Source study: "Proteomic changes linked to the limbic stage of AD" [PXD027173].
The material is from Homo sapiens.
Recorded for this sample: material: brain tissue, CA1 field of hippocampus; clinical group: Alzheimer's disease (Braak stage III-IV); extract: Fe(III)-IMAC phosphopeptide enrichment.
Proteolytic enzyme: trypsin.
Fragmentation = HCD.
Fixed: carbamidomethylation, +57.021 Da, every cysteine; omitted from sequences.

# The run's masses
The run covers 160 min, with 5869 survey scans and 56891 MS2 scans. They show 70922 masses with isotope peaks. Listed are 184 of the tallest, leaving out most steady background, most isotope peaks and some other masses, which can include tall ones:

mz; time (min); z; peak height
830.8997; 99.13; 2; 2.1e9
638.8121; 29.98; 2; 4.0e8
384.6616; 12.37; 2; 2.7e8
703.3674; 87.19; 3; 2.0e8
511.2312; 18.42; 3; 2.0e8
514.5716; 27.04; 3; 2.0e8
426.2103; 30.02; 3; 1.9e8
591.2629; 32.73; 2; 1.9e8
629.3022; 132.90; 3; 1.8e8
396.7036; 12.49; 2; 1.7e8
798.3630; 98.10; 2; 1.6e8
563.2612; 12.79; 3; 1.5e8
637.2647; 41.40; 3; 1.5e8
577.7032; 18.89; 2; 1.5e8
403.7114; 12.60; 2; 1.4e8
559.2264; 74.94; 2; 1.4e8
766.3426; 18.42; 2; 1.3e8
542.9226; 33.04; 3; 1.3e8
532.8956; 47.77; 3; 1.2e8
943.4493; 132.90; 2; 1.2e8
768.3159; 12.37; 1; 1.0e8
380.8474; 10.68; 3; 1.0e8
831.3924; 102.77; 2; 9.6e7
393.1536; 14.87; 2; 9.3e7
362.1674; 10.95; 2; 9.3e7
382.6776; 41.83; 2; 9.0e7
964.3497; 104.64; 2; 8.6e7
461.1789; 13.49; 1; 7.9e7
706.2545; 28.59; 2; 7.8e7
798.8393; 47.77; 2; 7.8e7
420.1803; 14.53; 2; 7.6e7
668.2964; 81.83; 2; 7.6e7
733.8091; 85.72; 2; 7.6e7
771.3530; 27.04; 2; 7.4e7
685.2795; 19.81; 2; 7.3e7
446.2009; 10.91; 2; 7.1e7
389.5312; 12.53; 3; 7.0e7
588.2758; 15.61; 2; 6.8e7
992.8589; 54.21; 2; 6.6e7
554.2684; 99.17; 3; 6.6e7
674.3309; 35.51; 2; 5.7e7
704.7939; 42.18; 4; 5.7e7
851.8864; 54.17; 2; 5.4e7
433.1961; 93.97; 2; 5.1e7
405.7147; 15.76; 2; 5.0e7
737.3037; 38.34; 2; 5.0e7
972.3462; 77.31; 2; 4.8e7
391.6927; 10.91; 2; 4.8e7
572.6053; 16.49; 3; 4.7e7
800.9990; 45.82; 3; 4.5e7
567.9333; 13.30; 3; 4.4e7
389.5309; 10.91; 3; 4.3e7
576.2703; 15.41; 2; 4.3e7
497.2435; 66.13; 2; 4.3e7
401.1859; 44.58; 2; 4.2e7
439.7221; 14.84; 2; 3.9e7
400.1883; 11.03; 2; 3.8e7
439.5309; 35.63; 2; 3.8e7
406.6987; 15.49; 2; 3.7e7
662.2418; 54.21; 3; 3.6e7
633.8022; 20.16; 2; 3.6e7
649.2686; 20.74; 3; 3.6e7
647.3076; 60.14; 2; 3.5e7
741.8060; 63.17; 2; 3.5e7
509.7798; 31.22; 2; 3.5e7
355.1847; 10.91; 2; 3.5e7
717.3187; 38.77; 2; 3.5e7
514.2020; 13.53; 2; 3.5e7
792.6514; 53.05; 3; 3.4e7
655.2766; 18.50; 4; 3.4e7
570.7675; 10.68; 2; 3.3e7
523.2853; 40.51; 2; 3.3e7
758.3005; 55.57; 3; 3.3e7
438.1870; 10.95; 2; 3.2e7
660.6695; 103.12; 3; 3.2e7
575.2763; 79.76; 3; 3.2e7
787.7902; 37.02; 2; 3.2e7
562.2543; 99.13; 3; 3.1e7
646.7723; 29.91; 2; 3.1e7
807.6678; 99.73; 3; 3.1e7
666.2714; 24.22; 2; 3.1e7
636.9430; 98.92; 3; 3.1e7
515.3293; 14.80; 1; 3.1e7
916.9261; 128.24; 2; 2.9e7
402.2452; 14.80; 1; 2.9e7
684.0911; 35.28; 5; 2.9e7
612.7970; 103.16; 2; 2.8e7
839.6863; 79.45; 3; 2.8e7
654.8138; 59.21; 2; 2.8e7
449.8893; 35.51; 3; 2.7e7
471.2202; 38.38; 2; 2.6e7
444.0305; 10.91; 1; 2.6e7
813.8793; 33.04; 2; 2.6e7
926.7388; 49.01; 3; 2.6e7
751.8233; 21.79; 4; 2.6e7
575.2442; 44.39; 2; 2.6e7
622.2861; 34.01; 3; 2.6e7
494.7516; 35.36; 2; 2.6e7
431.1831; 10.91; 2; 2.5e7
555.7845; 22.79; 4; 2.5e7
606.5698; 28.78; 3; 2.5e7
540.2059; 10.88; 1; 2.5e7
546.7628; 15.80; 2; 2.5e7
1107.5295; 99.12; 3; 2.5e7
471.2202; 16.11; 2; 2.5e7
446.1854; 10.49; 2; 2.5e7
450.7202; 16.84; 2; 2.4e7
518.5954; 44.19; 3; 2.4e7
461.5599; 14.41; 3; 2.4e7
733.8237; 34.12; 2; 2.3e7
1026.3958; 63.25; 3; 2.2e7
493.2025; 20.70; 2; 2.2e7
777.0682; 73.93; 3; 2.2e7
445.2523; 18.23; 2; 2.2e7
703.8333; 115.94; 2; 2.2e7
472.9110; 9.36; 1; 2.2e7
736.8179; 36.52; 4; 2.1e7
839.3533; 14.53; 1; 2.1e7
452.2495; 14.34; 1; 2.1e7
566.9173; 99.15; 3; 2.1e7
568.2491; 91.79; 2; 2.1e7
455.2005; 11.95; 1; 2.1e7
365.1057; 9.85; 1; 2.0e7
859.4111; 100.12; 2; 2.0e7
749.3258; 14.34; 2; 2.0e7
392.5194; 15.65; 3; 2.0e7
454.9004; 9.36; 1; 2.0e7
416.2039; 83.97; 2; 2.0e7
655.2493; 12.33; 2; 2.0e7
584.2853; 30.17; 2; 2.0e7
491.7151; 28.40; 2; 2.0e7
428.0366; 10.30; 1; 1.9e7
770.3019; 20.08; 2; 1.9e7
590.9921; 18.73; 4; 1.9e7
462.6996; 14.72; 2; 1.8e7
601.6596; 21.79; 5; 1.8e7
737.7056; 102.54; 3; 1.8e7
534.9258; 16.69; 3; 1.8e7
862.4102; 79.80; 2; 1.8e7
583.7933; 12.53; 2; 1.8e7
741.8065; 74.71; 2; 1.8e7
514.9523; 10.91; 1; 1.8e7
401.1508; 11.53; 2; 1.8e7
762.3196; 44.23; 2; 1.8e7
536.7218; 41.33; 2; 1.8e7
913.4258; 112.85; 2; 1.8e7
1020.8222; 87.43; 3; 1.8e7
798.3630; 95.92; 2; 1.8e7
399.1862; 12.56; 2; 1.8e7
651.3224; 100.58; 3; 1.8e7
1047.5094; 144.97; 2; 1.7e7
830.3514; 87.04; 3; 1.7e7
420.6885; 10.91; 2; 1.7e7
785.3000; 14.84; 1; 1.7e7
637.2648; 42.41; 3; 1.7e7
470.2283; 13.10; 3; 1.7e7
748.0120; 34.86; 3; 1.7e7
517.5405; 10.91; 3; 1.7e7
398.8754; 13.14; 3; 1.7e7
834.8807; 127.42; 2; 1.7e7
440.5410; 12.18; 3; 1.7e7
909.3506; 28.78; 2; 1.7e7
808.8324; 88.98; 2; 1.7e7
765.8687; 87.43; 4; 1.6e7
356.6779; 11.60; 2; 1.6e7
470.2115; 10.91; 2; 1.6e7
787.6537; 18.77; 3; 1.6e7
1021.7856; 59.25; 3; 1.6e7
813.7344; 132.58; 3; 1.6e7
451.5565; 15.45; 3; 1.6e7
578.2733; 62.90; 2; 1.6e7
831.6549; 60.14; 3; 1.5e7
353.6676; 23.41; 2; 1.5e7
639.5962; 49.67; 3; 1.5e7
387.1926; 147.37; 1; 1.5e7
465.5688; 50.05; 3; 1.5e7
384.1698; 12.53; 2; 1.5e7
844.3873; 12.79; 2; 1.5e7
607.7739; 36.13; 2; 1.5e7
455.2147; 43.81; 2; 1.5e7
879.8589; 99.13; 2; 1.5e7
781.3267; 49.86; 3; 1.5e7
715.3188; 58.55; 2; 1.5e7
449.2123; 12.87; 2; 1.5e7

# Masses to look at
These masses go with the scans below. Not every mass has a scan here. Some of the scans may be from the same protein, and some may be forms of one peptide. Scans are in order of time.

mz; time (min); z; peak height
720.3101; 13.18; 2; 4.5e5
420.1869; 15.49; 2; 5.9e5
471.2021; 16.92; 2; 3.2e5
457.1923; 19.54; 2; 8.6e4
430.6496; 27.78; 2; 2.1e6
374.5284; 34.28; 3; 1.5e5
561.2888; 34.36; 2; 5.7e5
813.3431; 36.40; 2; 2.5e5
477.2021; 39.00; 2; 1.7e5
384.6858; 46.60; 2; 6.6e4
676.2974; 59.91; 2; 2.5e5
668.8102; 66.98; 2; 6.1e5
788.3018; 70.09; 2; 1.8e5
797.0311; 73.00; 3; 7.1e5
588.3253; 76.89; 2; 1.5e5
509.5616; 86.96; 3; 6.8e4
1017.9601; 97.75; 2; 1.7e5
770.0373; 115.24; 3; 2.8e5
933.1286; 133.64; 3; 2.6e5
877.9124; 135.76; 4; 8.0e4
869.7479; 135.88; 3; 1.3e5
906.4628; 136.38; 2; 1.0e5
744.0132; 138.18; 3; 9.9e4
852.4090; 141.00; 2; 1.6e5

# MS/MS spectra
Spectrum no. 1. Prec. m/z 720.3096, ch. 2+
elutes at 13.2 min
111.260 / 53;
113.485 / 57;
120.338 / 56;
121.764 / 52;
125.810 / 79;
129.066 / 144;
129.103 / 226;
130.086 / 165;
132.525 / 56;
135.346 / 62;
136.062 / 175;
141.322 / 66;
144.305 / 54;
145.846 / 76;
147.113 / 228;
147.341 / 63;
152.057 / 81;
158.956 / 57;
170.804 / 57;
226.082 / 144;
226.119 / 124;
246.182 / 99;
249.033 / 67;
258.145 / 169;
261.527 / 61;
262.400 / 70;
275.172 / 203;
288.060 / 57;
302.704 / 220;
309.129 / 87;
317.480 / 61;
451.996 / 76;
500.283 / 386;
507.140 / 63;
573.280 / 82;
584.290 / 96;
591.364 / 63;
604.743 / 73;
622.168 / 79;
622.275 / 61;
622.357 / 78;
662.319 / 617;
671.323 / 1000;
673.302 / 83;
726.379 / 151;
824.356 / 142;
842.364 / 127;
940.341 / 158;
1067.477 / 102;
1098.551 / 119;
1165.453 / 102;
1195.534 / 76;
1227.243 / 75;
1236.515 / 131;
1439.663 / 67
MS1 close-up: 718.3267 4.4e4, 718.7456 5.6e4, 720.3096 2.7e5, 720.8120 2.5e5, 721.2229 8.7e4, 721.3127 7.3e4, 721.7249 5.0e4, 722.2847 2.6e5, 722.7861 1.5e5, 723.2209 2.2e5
Peaks accounted for: 671.323: precursor-H3PO4(2+), 500.283: y4, 147.113: y1, 129.103: y1-H2O, 275.172: y2, 258.145: y2-NH3, 130.086: y1-NH3, 940.341: b8, 726.379: y6, 842.364: b8-H3PO4, 226.119: PQ internal, 1098.551: y9, 1165.453: b10, 1067.477: b10-H3PO4, 584.290: y10-H3PO4(2+), 1195.534: b11-H3PO4
Best match: SSS(ph)SERPEPQQK
Confidence: 70%
Alternative assignments: S(ph)SSSERPEPQQK - 10%; SSSS(ph)ERPEPQQK - 10%; SS(ph)SSERPEPQQK - 10%
From: SRSF protein kinase 2 (SRPK2, P78362)

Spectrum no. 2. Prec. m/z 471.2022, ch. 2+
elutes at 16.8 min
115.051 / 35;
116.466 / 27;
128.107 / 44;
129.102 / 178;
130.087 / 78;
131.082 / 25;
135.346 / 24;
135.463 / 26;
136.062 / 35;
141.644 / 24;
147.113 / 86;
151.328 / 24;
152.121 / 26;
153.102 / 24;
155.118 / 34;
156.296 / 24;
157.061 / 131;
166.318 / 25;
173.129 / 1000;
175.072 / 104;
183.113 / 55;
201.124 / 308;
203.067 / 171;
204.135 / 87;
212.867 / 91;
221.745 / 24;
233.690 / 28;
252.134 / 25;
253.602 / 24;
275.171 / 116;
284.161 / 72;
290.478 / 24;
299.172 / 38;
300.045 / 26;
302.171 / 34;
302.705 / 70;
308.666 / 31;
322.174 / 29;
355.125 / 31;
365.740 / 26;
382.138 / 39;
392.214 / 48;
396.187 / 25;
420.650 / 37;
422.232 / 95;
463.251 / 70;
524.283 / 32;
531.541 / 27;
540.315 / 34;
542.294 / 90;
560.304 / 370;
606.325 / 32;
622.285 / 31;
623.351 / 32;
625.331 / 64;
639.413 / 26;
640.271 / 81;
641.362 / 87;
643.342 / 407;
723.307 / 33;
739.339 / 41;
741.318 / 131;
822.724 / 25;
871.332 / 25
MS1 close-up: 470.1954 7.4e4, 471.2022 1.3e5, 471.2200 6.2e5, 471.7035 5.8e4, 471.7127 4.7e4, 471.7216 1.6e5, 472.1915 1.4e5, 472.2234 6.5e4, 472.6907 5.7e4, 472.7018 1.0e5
Peaks accounted for: 129.102: y1-H2O, 203.067: b2, 275.171: y3, 175.072: a2, 204.135: y2, 641.362: y7-H3PO4, 147.113: y1, 130.087: y1-NH3, 739.339: y7, 540.315: y6-H3PO4
Best match: SDTS(ph)PVAGK
Confidence: 85%
Alternative assignments: SDT(ph)SPVAGK - 15%
From: Synaptotagmin-like protein 5 (SYTL5, Q8TDW5)

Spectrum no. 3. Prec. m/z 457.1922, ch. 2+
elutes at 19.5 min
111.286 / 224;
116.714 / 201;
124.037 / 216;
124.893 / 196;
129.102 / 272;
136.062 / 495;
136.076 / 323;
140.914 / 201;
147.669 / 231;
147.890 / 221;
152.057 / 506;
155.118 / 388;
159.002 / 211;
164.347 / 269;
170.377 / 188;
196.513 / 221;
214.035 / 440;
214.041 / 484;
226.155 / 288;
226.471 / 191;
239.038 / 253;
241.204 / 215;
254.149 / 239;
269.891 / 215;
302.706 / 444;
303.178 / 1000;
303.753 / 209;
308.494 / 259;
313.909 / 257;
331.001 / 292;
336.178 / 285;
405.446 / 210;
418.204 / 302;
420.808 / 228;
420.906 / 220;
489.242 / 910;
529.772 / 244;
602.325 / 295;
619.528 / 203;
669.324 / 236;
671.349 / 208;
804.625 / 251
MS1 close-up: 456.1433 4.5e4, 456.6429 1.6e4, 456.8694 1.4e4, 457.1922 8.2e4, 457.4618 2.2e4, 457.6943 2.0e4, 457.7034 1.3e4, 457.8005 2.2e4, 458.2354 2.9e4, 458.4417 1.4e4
Peaks accounted for: 303.178: y2, 489.242: y4, 418.204: y3, 602.325: y5, 336.178: y6-H3PO4(2+), 671.349: y6-H3PO4
Best match: GSS(ph)LADQR
Confidence: 95%
From: Target of Myb1 membrane trafficking protein (TOM1, O60784)

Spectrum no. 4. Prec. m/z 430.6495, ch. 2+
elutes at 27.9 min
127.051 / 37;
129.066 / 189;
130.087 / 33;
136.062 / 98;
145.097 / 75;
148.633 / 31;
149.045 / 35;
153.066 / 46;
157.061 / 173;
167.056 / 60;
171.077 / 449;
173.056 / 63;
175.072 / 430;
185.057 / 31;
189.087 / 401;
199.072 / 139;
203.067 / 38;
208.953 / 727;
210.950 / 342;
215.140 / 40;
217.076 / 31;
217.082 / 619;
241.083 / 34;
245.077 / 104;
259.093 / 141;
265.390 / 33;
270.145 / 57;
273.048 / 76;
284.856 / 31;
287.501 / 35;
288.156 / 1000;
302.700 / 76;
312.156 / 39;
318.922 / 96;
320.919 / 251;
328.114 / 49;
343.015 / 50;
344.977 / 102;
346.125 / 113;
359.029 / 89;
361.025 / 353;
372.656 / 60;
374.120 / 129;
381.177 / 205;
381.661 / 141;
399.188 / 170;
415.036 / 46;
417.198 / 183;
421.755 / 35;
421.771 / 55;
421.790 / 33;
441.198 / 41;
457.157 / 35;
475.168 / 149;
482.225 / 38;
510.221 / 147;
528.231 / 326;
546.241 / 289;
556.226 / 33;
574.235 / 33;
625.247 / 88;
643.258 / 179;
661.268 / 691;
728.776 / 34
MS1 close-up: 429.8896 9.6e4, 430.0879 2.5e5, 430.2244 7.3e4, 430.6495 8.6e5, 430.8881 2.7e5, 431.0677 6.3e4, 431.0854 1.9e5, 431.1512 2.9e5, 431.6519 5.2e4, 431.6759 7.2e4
Peaks accounted for: 288.156: y3-H3PO4, 661.268: y6-H3PO4, 217.082: b2, 175.072: y2-H3PO4, 189.087: a2, 546.241: y5-H3PO4, 417.198: y4-H3PO4, 475.168: b4, 259.093: EE internal, 381.661: precursor-H3PO4(2+), 199.072: b2-H2O, 374.120: DEE internal, 346.125: b3, 245.077: DE internal, 273.048: y2, 328.114: b3-H2O, 457.157: b4-H2O, 241.083: EE-H2O internal
Best match: TDEEIS(ph)S
Confidence: 65%
Alternative assignments: TDEEISS(ph) - 30%
From: Syntaxin-binding protein 1 (STXBP1, P61764)

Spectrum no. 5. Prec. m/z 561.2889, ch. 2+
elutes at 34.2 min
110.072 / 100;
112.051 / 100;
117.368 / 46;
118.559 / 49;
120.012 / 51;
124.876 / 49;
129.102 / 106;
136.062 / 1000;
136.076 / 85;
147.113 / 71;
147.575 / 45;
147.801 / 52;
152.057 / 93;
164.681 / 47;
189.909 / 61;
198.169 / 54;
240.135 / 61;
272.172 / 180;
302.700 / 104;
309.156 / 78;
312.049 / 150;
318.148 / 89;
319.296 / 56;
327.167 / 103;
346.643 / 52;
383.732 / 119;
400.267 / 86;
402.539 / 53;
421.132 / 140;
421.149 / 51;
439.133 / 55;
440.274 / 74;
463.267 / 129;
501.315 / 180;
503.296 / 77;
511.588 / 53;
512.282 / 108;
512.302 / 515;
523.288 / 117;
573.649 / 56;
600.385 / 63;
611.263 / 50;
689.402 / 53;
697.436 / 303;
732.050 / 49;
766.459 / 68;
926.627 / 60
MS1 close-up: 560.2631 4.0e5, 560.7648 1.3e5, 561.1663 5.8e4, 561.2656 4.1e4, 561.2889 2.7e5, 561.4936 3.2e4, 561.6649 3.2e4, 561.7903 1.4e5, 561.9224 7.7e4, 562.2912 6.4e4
Peaks accounted for: 512.302: precursor-H3PO4(2+), 697.436: y6, 272.172: y2, 501.315: y4, 383.732: y7-H3PO4(2+), 523.288: b6-H3PO4, 327.167: b4-H3PO4, 400.267: y3, 440.274: y8-H3PO4(2+), 766.459: y7-H3PO4, 600.385: y5, 240.135: b3-H2O
Best match: GSLS(ph)PVTKPR
Confidence: 99%
From: Glutamate receptor-interacting protein 1 (GRIP1, Q9Y3R0)

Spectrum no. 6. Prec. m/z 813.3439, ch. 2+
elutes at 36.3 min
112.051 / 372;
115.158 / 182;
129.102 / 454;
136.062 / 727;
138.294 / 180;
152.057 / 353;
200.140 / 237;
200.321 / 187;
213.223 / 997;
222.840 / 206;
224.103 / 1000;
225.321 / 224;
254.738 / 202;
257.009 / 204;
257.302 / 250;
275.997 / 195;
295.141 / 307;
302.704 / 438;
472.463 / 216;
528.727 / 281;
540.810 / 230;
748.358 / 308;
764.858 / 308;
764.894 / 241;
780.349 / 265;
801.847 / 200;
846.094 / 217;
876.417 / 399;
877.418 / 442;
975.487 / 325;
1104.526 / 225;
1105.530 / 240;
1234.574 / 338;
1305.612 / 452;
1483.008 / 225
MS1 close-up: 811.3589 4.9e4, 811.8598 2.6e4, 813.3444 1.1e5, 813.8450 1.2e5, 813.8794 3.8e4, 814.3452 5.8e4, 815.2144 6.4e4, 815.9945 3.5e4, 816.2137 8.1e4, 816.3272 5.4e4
Peaks accounted for: 224.103: b3-H3PO4, 877.418: y7+i, 876.417: y7, 975.487: y8, 748.358: y6, 295.141: b4-H3PO4, 780.349: b8-H3PO4, 1105.530: y9+i, 1104.526: y9
Best match: S(ph)PGAEEVQSQEQTR
Confidence: 90%
From: Synaptotagmin-like protein 5 (SYTL5, Q8TDW5)

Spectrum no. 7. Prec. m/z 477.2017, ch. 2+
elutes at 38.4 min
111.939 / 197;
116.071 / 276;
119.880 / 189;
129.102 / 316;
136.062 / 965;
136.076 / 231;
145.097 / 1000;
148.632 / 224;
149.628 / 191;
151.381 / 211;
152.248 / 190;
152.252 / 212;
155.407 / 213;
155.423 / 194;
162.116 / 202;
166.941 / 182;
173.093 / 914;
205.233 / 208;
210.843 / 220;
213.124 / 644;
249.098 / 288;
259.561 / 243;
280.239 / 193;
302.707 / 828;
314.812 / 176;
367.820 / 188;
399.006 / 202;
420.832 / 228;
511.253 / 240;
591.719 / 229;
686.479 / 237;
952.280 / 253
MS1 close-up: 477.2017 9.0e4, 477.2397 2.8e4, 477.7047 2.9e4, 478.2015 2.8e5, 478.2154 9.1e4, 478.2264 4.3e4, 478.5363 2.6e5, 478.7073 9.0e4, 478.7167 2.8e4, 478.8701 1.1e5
Peaks accounted for: 145.097: a2, 173.093: b2, 213.124: y2, 116.071: y1, 511.253: y6-H3PO4
Best match: TATAGTAS(ph)PP
Confidence: 80%
Alternative assignments: TATAGT(ph)ASPP - 5%; something unlisted - 15%
From: Monoglyceride lipase (MGLL, Q99685)

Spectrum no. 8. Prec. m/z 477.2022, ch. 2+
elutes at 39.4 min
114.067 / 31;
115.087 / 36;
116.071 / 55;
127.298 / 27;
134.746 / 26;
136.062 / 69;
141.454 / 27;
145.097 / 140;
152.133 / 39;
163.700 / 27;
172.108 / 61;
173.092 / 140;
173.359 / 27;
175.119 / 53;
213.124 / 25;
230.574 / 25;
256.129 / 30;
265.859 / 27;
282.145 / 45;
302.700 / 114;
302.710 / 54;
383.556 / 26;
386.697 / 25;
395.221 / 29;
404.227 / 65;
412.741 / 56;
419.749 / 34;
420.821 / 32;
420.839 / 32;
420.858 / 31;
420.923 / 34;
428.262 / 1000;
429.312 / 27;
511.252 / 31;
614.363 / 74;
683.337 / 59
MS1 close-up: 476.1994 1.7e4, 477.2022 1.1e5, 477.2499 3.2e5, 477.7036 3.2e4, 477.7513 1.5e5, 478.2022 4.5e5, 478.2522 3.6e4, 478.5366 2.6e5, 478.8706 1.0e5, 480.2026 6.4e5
Peaks accounted for: 173.092: b2, 145.097: a2, 683.337: y8-H3PO4, 116.071: y1, 282.145: y3-H3PO4, 511.252: y6-H3PO4, 256.129: b3-H2O, 213.124: y2
Best match: TATAGTAS(ph)PP
Confidence: 95%
From: Monoglyceride lipase (MGLL, Q99685)

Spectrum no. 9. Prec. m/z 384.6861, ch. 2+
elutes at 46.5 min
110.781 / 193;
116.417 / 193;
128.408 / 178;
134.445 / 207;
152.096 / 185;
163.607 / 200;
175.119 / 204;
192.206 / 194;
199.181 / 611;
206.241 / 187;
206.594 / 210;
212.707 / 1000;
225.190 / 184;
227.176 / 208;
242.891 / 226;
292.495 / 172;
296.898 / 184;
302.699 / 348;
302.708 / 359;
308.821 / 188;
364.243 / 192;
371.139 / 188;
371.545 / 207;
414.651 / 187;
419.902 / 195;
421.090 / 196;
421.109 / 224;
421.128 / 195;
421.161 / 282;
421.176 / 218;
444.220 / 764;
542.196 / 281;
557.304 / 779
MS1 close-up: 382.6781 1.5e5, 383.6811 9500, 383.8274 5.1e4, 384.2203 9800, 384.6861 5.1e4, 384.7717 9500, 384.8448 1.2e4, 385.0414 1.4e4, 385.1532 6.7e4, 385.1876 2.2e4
Peaks accounted for: 557.304: y6-H3PO4, 444.220: y5-H3PO4, 199.181: a2, 542.196: y5, 227.176: b2, 371.139: y3
Best match: IINGKS(ph)G
Confidence: 95%
From: Zinc finger CCCH-type antiviral protein 1 (ZC3HAV1, Q7Z2W4)

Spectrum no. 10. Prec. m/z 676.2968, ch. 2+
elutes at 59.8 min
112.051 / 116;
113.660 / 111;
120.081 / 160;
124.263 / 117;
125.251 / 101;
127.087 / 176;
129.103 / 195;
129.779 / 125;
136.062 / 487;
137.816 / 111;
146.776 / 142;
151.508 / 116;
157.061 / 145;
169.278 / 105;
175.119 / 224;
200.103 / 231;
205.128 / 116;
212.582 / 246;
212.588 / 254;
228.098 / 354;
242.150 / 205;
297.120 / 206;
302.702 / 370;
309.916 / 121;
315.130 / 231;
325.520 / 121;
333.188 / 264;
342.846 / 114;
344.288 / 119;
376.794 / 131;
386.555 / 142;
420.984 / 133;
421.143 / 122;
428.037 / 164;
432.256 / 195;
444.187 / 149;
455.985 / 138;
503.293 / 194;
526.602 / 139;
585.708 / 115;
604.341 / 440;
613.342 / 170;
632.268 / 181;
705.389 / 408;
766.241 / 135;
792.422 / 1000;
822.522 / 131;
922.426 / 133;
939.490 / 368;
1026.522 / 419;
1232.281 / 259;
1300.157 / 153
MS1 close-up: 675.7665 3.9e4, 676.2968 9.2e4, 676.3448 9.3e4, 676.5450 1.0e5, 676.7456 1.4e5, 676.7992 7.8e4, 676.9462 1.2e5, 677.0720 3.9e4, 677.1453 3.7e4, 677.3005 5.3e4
Peaks accounted for: 792.422: y8, 604.341: y6, 1026.522: y10, 705.389: y7, 939.490: y9, 228.098: b3-H3PO4, 333.188: y3, 315.130: b4-H3PO4, 175.119: y1, 432.256: y4, 503.293: y5, 120.081: immonium F, 157.061: b2-H3PO4
Best match: SS(ph)ASFSTTAVSAR
Confidence: 50%
Alternative assignments: S(ph)SASFSTTAVSAR - 45%
From: Syntaxin-binding protein 1 (STXBP1, P61764)

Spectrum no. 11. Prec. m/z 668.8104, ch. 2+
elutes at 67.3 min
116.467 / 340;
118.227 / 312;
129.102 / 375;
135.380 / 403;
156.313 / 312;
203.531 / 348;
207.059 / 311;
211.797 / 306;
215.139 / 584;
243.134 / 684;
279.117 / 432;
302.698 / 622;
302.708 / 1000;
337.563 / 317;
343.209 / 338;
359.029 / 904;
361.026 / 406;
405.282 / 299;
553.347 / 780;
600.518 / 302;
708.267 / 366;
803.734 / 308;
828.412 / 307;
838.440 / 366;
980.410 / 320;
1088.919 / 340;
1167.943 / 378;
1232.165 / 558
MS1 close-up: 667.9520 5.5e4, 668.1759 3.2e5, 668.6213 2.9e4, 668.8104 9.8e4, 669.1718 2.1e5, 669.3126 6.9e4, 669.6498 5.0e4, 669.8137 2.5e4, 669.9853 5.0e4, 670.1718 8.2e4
Peaks accounted for: 553.347: y5, 243.134: b2, 215.139: a2, 838.440: y8-H3PO4, 343.209: y3
Best match: LEASTS(ph)DPLPAR
Confidence: 45%
Alternative assignments: LEAST(ph)SDPLPAR - 40%; something unlisted - 15%
From: PH and SEC7 domain-containing protein 1 (PSD, A5PKW4)

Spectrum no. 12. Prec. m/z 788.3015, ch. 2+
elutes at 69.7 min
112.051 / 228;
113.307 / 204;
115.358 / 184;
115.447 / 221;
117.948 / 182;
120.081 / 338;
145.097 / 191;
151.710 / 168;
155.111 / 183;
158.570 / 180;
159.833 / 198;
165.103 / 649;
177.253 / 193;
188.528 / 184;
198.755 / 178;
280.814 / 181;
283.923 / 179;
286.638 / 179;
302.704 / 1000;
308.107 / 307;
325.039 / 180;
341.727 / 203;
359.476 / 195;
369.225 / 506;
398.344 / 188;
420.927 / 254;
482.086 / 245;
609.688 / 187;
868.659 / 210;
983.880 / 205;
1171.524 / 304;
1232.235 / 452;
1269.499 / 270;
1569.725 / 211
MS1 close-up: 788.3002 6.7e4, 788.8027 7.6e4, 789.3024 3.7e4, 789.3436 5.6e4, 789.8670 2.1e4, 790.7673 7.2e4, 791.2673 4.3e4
Peaks accounted for: 369.225: y3, 120.081: immonium F, 308.107: b2
Best match: FCSEGDCAIS(ph)PPR
Confidence: 40%
Alternative assignments: FCS(ph)EGDCAISPPR - 20%; something unlisted - 40%
From: PH and SEC7 domain-containing protein 1 (PSD, A5PKW4), if the peptide is right

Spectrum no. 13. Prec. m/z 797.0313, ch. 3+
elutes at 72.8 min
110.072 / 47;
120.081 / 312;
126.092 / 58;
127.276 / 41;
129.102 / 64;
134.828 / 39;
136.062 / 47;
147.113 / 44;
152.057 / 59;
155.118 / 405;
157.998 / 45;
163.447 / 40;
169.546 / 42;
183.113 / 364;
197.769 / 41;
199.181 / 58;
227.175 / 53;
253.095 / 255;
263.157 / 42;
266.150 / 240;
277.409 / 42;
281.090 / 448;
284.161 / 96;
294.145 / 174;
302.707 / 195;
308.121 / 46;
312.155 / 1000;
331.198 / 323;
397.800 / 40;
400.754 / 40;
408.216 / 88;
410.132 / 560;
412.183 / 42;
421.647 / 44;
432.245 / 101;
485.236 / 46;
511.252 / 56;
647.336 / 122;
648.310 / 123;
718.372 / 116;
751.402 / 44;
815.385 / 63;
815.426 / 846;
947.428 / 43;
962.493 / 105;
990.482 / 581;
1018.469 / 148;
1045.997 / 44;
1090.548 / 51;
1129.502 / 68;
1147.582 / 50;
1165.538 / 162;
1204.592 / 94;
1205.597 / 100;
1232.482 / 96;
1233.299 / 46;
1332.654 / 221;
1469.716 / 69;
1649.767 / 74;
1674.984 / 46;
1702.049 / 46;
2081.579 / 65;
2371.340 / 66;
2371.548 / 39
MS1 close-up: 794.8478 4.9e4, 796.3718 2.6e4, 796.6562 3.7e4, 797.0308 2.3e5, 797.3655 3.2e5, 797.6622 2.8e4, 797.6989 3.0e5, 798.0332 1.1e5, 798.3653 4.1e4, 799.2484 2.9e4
Peaks accounted for: 312.155: b3-H3PO4, 815.426: y8, 990.482: y21(2+), 410.132: b3, 281.090: b2, 183.113: b2-H3PO4, 331.198: y3, 120.081: immonium F, 253.095: a2, 1332.654: y15, 648.310: PAENVH internal, 647.336: y6, 718.372: y7, 962.493: y9, 432.245: y4, 1205.597: y13+i, 1204.592: y13, 408.216: y8(2+), 1469.716: y16, 129.102: y1-H2O, 511.252: PAENV internal, 1090.548: y11, 1147.582: y12, 110.072: immonium H, 485.236: PASQT internal, 147.113: y1, 1045.997: y22-H2O(2+), 412.183: PAEN internal
Best match: S(ph)LEPAENVHGAGGGAFPASQTPSK
Confidence: 99%
From: Proto-oncogene tyrosine-protein kinase Src (SRC, P12931)

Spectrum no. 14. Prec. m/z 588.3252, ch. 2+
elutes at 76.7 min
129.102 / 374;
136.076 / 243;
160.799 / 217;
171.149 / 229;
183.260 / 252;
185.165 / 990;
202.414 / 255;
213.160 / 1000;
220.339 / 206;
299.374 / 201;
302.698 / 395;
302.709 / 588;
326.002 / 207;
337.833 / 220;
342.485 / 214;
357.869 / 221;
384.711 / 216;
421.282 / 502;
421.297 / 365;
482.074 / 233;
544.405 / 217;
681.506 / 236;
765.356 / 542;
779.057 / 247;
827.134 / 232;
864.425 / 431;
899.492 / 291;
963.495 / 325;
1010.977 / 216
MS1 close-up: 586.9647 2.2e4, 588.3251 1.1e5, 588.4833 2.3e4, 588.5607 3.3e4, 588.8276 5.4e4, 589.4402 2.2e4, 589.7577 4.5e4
Peaks accounted for: 213.160: b2, 185.165: a2, 765.356: y6, 864.425: y7, 963.495: y8, 899.492: y8-CH4SO
Best match: VLVVDQLSM(ox)R
Confidence: 75%
Alternative assignments: something unlisted - 25%
From: Syntaxin-binding protein 1 (STXBP1, P61764), if the peptide is right

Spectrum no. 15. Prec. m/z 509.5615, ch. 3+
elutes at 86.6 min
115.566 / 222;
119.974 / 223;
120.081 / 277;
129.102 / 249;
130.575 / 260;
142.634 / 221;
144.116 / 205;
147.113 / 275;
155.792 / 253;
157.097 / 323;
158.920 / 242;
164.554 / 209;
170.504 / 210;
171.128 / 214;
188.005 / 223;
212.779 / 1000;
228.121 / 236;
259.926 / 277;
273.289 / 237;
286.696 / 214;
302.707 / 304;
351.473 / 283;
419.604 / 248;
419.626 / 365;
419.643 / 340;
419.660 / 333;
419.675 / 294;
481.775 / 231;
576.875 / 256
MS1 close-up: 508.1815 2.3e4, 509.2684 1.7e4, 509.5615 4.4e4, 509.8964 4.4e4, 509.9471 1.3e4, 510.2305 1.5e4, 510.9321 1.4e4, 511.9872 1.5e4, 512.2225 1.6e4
Peaks accounted for: none
Best match: no reliable match

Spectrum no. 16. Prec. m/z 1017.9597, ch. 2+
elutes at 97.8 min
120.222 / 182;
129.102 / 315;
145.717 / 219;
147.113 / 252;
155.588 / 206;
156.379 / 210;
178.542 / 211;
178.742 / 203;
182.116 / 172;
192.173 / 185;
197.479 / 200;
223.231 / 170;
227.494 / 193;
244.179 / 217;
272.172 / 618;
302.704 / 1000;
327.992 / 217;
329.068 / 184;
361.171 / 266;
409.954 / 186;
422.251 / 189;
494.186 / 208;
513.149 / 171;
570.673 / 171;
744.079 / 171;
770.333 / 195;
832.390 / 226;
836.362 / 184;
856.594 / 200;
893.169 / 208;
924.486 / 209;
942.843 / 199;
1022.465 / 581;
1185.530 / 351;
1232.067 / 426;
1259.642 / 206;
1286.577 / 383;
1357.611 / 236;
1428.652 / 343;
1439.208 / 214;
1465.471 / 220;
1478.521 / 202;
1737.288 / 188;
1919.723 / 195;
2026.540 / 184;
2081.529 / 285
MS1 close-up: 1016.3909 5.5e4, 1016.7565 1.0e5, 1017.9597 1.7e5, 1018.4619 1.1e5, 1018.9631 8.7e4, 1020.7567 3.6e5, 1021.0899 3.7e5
Peaks accounted for: 272.172: y2, 1022.465: y9, 1286.577: y11, 1185.530: y10, 1428.652: y13, 1357.611: y12, 832.390: b9-H2O, 924.486: y9-H3PO4, 494.186: b5, 1259.642: y12-H3PO4
Best match: GSEGYLAATYPTVGQTS(ph)PR
Confidence: 85%
Alternative assignments: something unlisted - 15%
From: Neurofibromin (NF1, P21359)

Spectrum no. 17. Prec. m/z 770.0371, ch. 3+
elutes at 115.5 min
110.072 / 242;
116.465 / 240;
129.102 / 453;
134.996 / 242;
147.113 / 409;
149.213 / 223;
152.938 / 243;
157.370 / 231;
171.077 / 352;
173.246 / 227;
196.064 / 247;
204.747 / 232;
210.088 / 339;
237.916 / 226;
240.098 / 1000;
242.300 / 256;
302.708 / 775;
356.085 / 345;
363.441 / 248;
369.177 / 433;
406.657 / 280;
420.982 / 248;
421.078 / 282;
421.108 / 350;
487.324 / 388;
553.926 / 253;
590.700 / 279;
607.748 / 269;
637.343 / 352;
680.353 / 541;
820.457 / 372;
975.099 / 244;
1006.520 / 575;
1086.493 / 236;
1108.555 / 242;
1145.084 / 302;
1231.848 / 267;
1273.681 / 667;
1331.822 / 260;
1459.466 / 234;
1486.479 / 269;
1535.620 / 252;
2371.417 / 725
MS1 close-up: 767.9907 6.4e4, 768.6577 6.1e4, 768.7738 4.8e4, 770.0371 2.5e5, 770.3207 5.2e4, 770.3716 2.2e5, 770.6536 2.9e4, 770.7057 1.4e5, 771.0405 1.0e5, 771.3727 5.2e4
Peaks accounted for: 1273.681: y12, 1006.520: y9, 680.353: PGKYPH internal, 129.102: y1-H2O, 147.113: y1, 487.324: y4, 820.457: y7, 171.077: b2-H3PO4, 637.343: y12(2+), 356.085: b3, 110.072: immonium H
Best match: S(ph)TSPGKYPHPGLADFADNLIK
Confidence: 65%
Alternative assignments: ST(ph)SPGKYPHPGLADFADNLIK - 15%; STS(ph)PGKYPHPGLADFADNLIK - 10%
From: Rho guanine nucleotide exchange factor TIAM2 (TIAM2, Q8IVF5)

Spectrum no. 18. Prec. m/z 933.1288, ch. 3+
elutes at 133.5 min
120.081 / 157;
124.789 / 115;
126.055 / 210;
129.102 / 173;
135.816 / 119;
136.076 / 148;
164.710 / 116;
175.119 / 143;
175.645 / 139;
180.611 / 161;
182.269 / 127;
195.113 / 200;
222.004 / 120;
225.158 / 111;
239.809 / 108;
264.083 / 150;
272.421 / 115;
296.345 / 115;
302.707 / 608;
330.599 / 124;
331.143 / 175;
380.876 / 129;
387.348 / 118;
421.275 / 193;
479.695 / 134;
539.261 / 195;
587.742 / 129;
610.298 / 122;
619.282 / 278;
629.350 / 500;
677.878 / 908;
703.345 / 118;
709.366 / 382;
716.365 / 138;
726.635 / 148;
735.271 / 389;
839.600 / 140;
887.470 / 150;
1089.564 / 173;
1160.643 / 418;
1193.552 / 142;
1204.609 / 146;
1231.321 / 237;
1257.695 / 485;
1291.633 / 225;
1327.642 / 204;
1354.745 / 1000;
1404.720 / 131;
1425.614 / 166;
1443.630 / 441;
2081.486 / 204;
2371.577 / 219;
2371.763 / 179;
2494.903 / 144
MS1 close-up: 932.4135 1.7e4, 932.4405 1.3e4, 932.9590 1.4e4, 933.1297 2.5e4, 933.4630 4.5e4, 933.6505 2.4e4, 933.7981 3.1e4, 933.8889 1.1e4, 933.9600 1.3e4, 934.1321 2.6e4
Peaks accounted for: 1354.745: y13, 677.878: y13(2+), 629.350: y12(2+), 1257.695: y12, 1443.630: b14, 1160.643: y11, 709.366: b7, 539.261: PSPWA internal, 1425.614: b14-H2O, 120.081: immonium F, 175.119: y1
Best match: VAPSPWAPSS(ph)PTGQPPPGAQSSVVIFR
Confidence: 40%
Alternative assignments: VAPSPWAPS(ph)SPTGQPPPGAQSSVVIFR - 10%; VAPSPWAPSSPT(ph)GQPPPGAQSSVVIFR - 5%; something unlisted - 45%
From: PH and SEC7 domain-containing protein 1 (PSD, A5PKW4), if the peptide is right

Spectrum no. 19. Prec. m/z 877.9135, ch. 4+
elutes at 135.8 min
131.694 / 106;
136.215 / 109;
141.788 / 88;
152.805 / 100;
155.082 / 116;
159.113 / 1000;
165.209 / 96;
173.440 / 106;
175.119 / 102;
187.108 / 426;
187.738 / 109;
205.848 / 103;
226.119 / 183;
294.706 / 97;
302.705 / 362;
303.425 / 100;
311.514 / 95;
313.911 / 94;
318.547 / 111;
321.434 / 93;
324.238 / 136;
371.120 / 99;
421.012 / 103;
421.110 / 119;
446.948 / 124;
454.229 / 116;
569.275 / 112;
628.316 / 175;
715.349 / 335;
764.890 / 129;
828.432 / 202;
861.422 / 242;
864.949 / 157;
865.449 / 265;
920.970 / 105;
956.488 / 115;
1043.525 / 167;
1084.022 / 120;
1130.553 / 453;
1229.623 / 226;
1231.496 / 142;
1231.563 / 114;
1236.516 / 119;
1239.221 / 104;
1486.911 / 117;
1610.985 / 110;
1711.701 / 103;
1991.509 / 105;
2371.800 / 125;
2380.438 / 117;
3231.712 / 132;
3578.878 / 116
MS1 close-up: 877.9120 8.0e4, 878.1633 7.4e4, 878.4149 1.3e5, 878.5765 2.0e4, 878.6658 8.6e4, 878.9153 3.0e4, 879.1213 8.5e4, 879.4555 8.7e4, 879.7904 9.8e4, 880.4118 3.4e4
Peaks accounted for: 159.113: a2, 1130.553: y10, 187.108: b2, 715.349: y6, 865.449: b9-H2O, 1229.623: y11, 828.432: y7, 226.119: PGA internal, 628.316: y5, 1043.525: y9, 864.949: y16(2+), 764.890: y14(2+), 155.082: PG internal, 454.229: PGALD internal, 956.488: y8, 175.119: y1
Best match: SVPGALDKDS(ph)LEETEESIDALVSSQLSTNTHR
Confidence: 55%
Alternative assignments: SVPGALDKDSLEET(ph)EESIDALVSSQLSTNTHR - 30%; something unlisted - 15%
From: Synaptotagmin-like protein 5 (SYTL5, Q8TDW5)

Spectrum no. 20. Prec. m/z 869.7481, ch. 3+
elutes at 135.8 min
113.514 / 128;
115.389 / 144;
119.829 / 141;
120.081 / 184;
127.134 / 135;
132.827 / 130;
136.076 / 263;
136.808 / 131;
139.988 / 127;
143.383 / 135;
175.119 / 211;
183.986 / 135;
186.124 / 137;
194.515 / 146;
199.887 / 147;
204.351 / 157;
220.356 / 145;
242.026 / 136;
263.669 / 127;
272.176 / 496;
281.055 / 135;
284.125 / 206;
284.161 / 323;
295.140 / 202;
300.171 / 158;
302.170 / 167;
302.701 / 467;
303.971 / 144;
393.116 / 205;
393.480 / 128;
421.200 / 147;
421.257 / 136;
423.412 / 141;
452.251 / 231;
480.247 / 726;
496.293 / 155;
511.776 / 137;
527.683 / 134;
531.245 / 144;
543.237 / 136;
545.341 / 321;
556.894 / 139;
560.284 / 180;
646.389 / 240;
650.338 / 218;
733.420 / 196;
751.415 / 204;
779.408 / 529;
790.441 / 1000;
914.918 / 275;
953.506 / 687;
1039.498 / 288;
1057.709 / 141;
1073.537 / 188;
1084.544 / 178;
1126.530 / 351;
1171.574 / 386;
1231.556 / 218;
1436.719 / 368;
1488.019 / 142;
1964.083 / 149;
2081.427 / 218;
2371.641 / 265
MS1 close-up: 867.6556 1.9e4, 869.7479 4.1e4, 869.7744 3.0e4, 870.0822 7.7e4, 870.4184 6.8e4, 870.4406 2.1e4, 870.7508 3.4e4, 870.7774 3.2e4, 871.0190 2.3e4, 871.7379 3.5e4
Peaks accounted for: 790.441: y8, 480.247: PEGPV internal, 953.506: y9, 779.408: b7, 272.176: a2, 1171.574: y11, 1436.719: y14, 545.341: y5, 914.918: y17(2+), 136.076: immonium Y, 646.389: y6, 175.119: y1, 284.125: PEG internal, 393.116: PQS(ph) internal, 751.415: a7, 733.420: y7, 1073.537: b10-H3PO4, 1084.544: y10, 300.171: b2
Best match: WLPEGPVPQS(ph)PPASMYGSTGSLLR
Confidence: 90%
From: PH and SEC7 domain-containing protein 1 (PSD, A5PKW4)

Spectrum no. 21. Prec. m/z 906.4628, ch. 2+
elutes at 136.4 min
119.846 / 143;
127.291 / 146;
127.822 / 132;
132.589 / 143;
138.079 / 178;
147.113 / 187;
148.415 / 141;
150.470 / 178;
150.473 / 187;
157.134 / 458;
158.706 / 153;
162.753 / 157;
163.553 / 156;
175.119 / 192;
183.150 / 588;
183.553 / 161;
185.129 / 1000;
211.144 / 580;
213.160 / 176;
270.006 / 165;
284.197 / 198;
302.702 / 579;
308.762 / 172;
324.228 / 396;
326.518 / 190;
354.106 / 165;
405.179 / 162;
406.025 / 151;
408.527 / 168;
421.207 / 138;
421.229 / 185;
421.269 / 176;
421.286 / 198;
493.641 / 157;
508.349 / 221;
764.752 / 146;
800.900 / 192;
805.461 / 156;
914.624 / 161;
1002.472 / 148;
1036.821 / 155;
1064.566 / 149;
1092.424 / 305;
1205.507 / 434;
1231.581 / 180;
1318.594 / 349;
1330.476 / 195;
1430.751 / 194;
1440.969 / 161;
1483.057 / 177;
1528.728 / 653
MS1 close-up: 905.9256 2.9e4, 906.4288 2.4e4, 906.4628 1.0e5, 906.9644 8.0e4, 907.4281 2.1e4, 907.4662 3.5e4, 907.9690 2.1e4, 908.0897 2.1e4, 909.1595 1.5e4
Peaks accounted for: 185.129: b2, 1528.728: y13, 157.134: a2, 1205.507: y10, 324.228: PIL internal, 1318.594: y11, 1092.424: y9, 284.197: b3, 1430.751: y13-H3PO4, 147.113: y1
Best match: AIVPILLDANVS(ph)TYDK
Confidence: 45%
Alternative assignments: AIVPILLDANVSTY(ph)DK - 25%; AIVPILLDANVST(ph)YDK - 20%
From: Syntaxin-binding protein 1 (STXBP1, P61764)

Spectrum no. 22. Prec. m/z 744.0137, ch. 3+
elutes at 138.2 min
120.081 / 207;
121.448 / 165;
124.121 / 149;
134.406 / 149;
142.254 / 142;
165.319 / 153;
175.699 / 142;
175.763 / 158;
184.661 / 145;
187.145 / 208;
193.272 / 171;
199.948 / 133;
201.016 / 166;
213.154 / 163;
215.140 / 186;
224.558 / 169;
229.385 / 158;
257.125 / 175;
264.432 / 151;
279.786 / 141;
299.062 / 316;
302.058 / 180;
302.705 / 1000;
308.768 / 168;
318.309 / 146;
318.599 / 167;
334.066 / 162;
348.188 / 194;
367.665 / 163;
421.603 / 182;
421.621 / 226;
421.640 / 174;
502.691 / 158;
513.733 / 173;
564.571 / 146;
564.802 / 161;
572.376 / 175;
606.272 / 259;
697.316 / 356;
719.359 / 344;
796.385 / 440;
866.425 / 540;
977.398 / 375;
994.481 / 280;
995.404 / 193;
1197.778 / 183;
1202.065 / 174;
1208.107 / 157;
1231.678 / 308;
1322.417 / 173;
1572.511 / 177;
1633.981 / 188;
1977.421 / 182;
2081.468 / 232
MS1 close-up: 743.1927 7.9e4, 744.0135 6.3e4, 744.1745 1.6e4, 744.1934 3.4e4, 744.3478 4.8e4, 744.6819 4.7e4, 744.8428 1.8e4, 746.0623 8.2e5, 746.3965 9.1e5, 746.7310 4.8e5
Peaks accounted for: 866.425: y7, 796.385: b9-H3PO4, 977.398: b10-H2O, 697.316: b8-H3PO4, 719.359: y6, 994.481: y8, 606.272: y5, 120.081: immonium F, 348.188: y3, 995.404: b10
Best match: TGS(ph)PGSEVVTLQQFLEESNK
Confidence: 45%
Alternative assignments: T(ph)GSPGSEVVTLQQFLEESNK - 30%; TGSPGS(ph)EVVTLQQFLEESNK - 15%
From: Girdin (CCDC88A, Q3V6T2)

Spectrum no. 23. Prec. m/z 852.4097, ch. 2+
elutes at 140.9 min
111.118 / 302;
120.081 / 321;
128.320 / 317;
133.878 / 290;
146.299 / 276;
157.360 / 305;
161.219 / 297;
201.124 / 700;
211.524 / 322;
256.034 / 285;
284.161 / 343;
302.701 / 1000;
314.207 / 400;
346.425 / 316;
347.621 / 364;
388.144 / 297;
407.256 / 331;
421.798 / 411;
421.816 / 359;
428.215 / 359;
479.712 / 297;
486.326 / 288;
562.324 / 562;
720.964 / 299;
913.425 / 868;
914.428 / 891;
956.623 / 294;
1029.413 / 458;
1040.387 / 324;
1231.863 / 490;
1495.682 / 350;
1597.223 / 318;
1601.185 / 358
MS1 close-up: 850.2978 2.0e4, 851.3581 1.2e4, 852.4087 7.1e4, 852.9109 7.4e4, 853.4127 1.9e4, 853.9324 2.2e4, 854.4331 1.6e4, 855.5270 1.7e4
Peaks accounted for: 201.124: y2-H3PO4, 562.324: b5, 1029.413: y10, 314.207: b3, 120.081: immonium F
Best match: VLTTFLPDSSVSGTS(ph)L
Confidence: 65%
Alternative assignments: VLTTFLPDSSVS(ph)GTSL - 10%; VLTTFLPDSS(ph)VSGTSL - 5%; VLTTFLPDSSVSGT(ph)SL - 5%; something unlisted - 15%
From: Protein furry homolog (FRY, Q5TBA9)

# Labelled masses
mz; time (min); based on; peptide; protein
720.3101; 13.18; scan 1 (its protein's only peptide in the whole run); SSS(ph)SERPEPQQK (site uncertain); SRPK2 (rests on one peptide)
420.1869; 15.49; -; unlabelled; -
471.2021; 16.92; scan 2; SDTS(ph)PVAGK (site uncertain); SYTL5
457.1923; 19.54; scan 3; GSS(ph)LADQR; TOM1
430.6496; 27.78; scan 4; TDEEIS(ph)S (site uncertain); STXBP1
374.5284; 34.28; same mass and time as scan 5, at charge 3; GSLS(ph)PVTKPR; GRIP1
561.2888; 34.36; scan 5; GSLS(ph)PVTKPR; GRIP1
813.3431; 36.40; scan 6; S(ph)PGAEEVQSQEQTR; SYTL5
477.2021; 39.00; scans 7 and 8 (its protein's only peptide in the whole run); TATAGTAS(ph)PP; MGLL (rests on one peptide)
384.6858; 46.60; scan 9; IINGKS(ph)G; ZC3HAV1
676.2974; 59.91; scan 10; SS(ph)ASFSTTAVSAR (site uncertain); STXBP1
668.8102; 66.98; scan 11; LEASTS(ph)DPLPAR (site uncertain); PSD
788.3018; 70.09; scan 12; FCSEGDCAIS(ph)PPR (only a guess); PSD, if the peptide is right
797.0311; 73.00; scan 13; S(ph)LEPAENVHGAGGGAFPASQTPSK; SRC
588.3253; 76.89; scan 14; VLVVDQLSM(ox)R (uncertain); STXBP1, if the peptide is right
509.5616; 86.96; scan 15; unlabelled; -
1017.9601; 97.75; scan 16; GSEGYLAATYPTVGQTS(ph)PR; NF1
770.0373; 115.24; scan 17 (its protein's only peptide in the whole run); S(ph)TSPGKYPHPGLADFADNLIK (site uncertain); TIAM2 (rests on one peptide)
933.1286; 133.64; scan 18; VAPSPWAPSS(ph)PTGQPPPGAQSSVVIFR (only a guess); PSD, if the peptide is right
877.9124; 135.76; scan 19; SVPGALDKDS(ph)LEETEESIDALVSSQLSTNTHR (site uncertain); SYTL5
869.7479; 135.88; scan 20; WLPEGPVPQS(ph)PPASMYGSTGSLLR; PSD
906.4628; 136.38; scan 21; AIVPILLDANVS(ph)TYDK (site uncertain); STXBP1
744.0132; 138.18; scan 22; TGS(ph)PGSEVVTLQQFLEESNK (site uncertain); CCDC88A
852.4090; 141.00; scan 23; VLTTFLPDSSVSGTS(ph)L (site uncertain); FRY

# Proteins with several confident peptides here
- Scans 2, 6 and 19: 3 peptides of Synaptotagmin-like protein 5 (SYTL5, Q8TDW5). These scans cover residues 147-160, 166-174 and 347-378 of its 730 residues.
- Scans 4, 10 and 21: 3 peptides of Syntaxin-binding protein 1 (STXBP1, P61764). These scans cover residues 389-404, 506-518 and 588-594 of its 594 residues. Scan 14 may belong here too.
- Scans 11 and 20: 2 peptides of PH and SEC7 domain-containing protein 1 (PSD, A5PKW4). These scans cover residues 25-48 and 151-162 of its 1024 residues. Scans 12 and 18 may belong here too.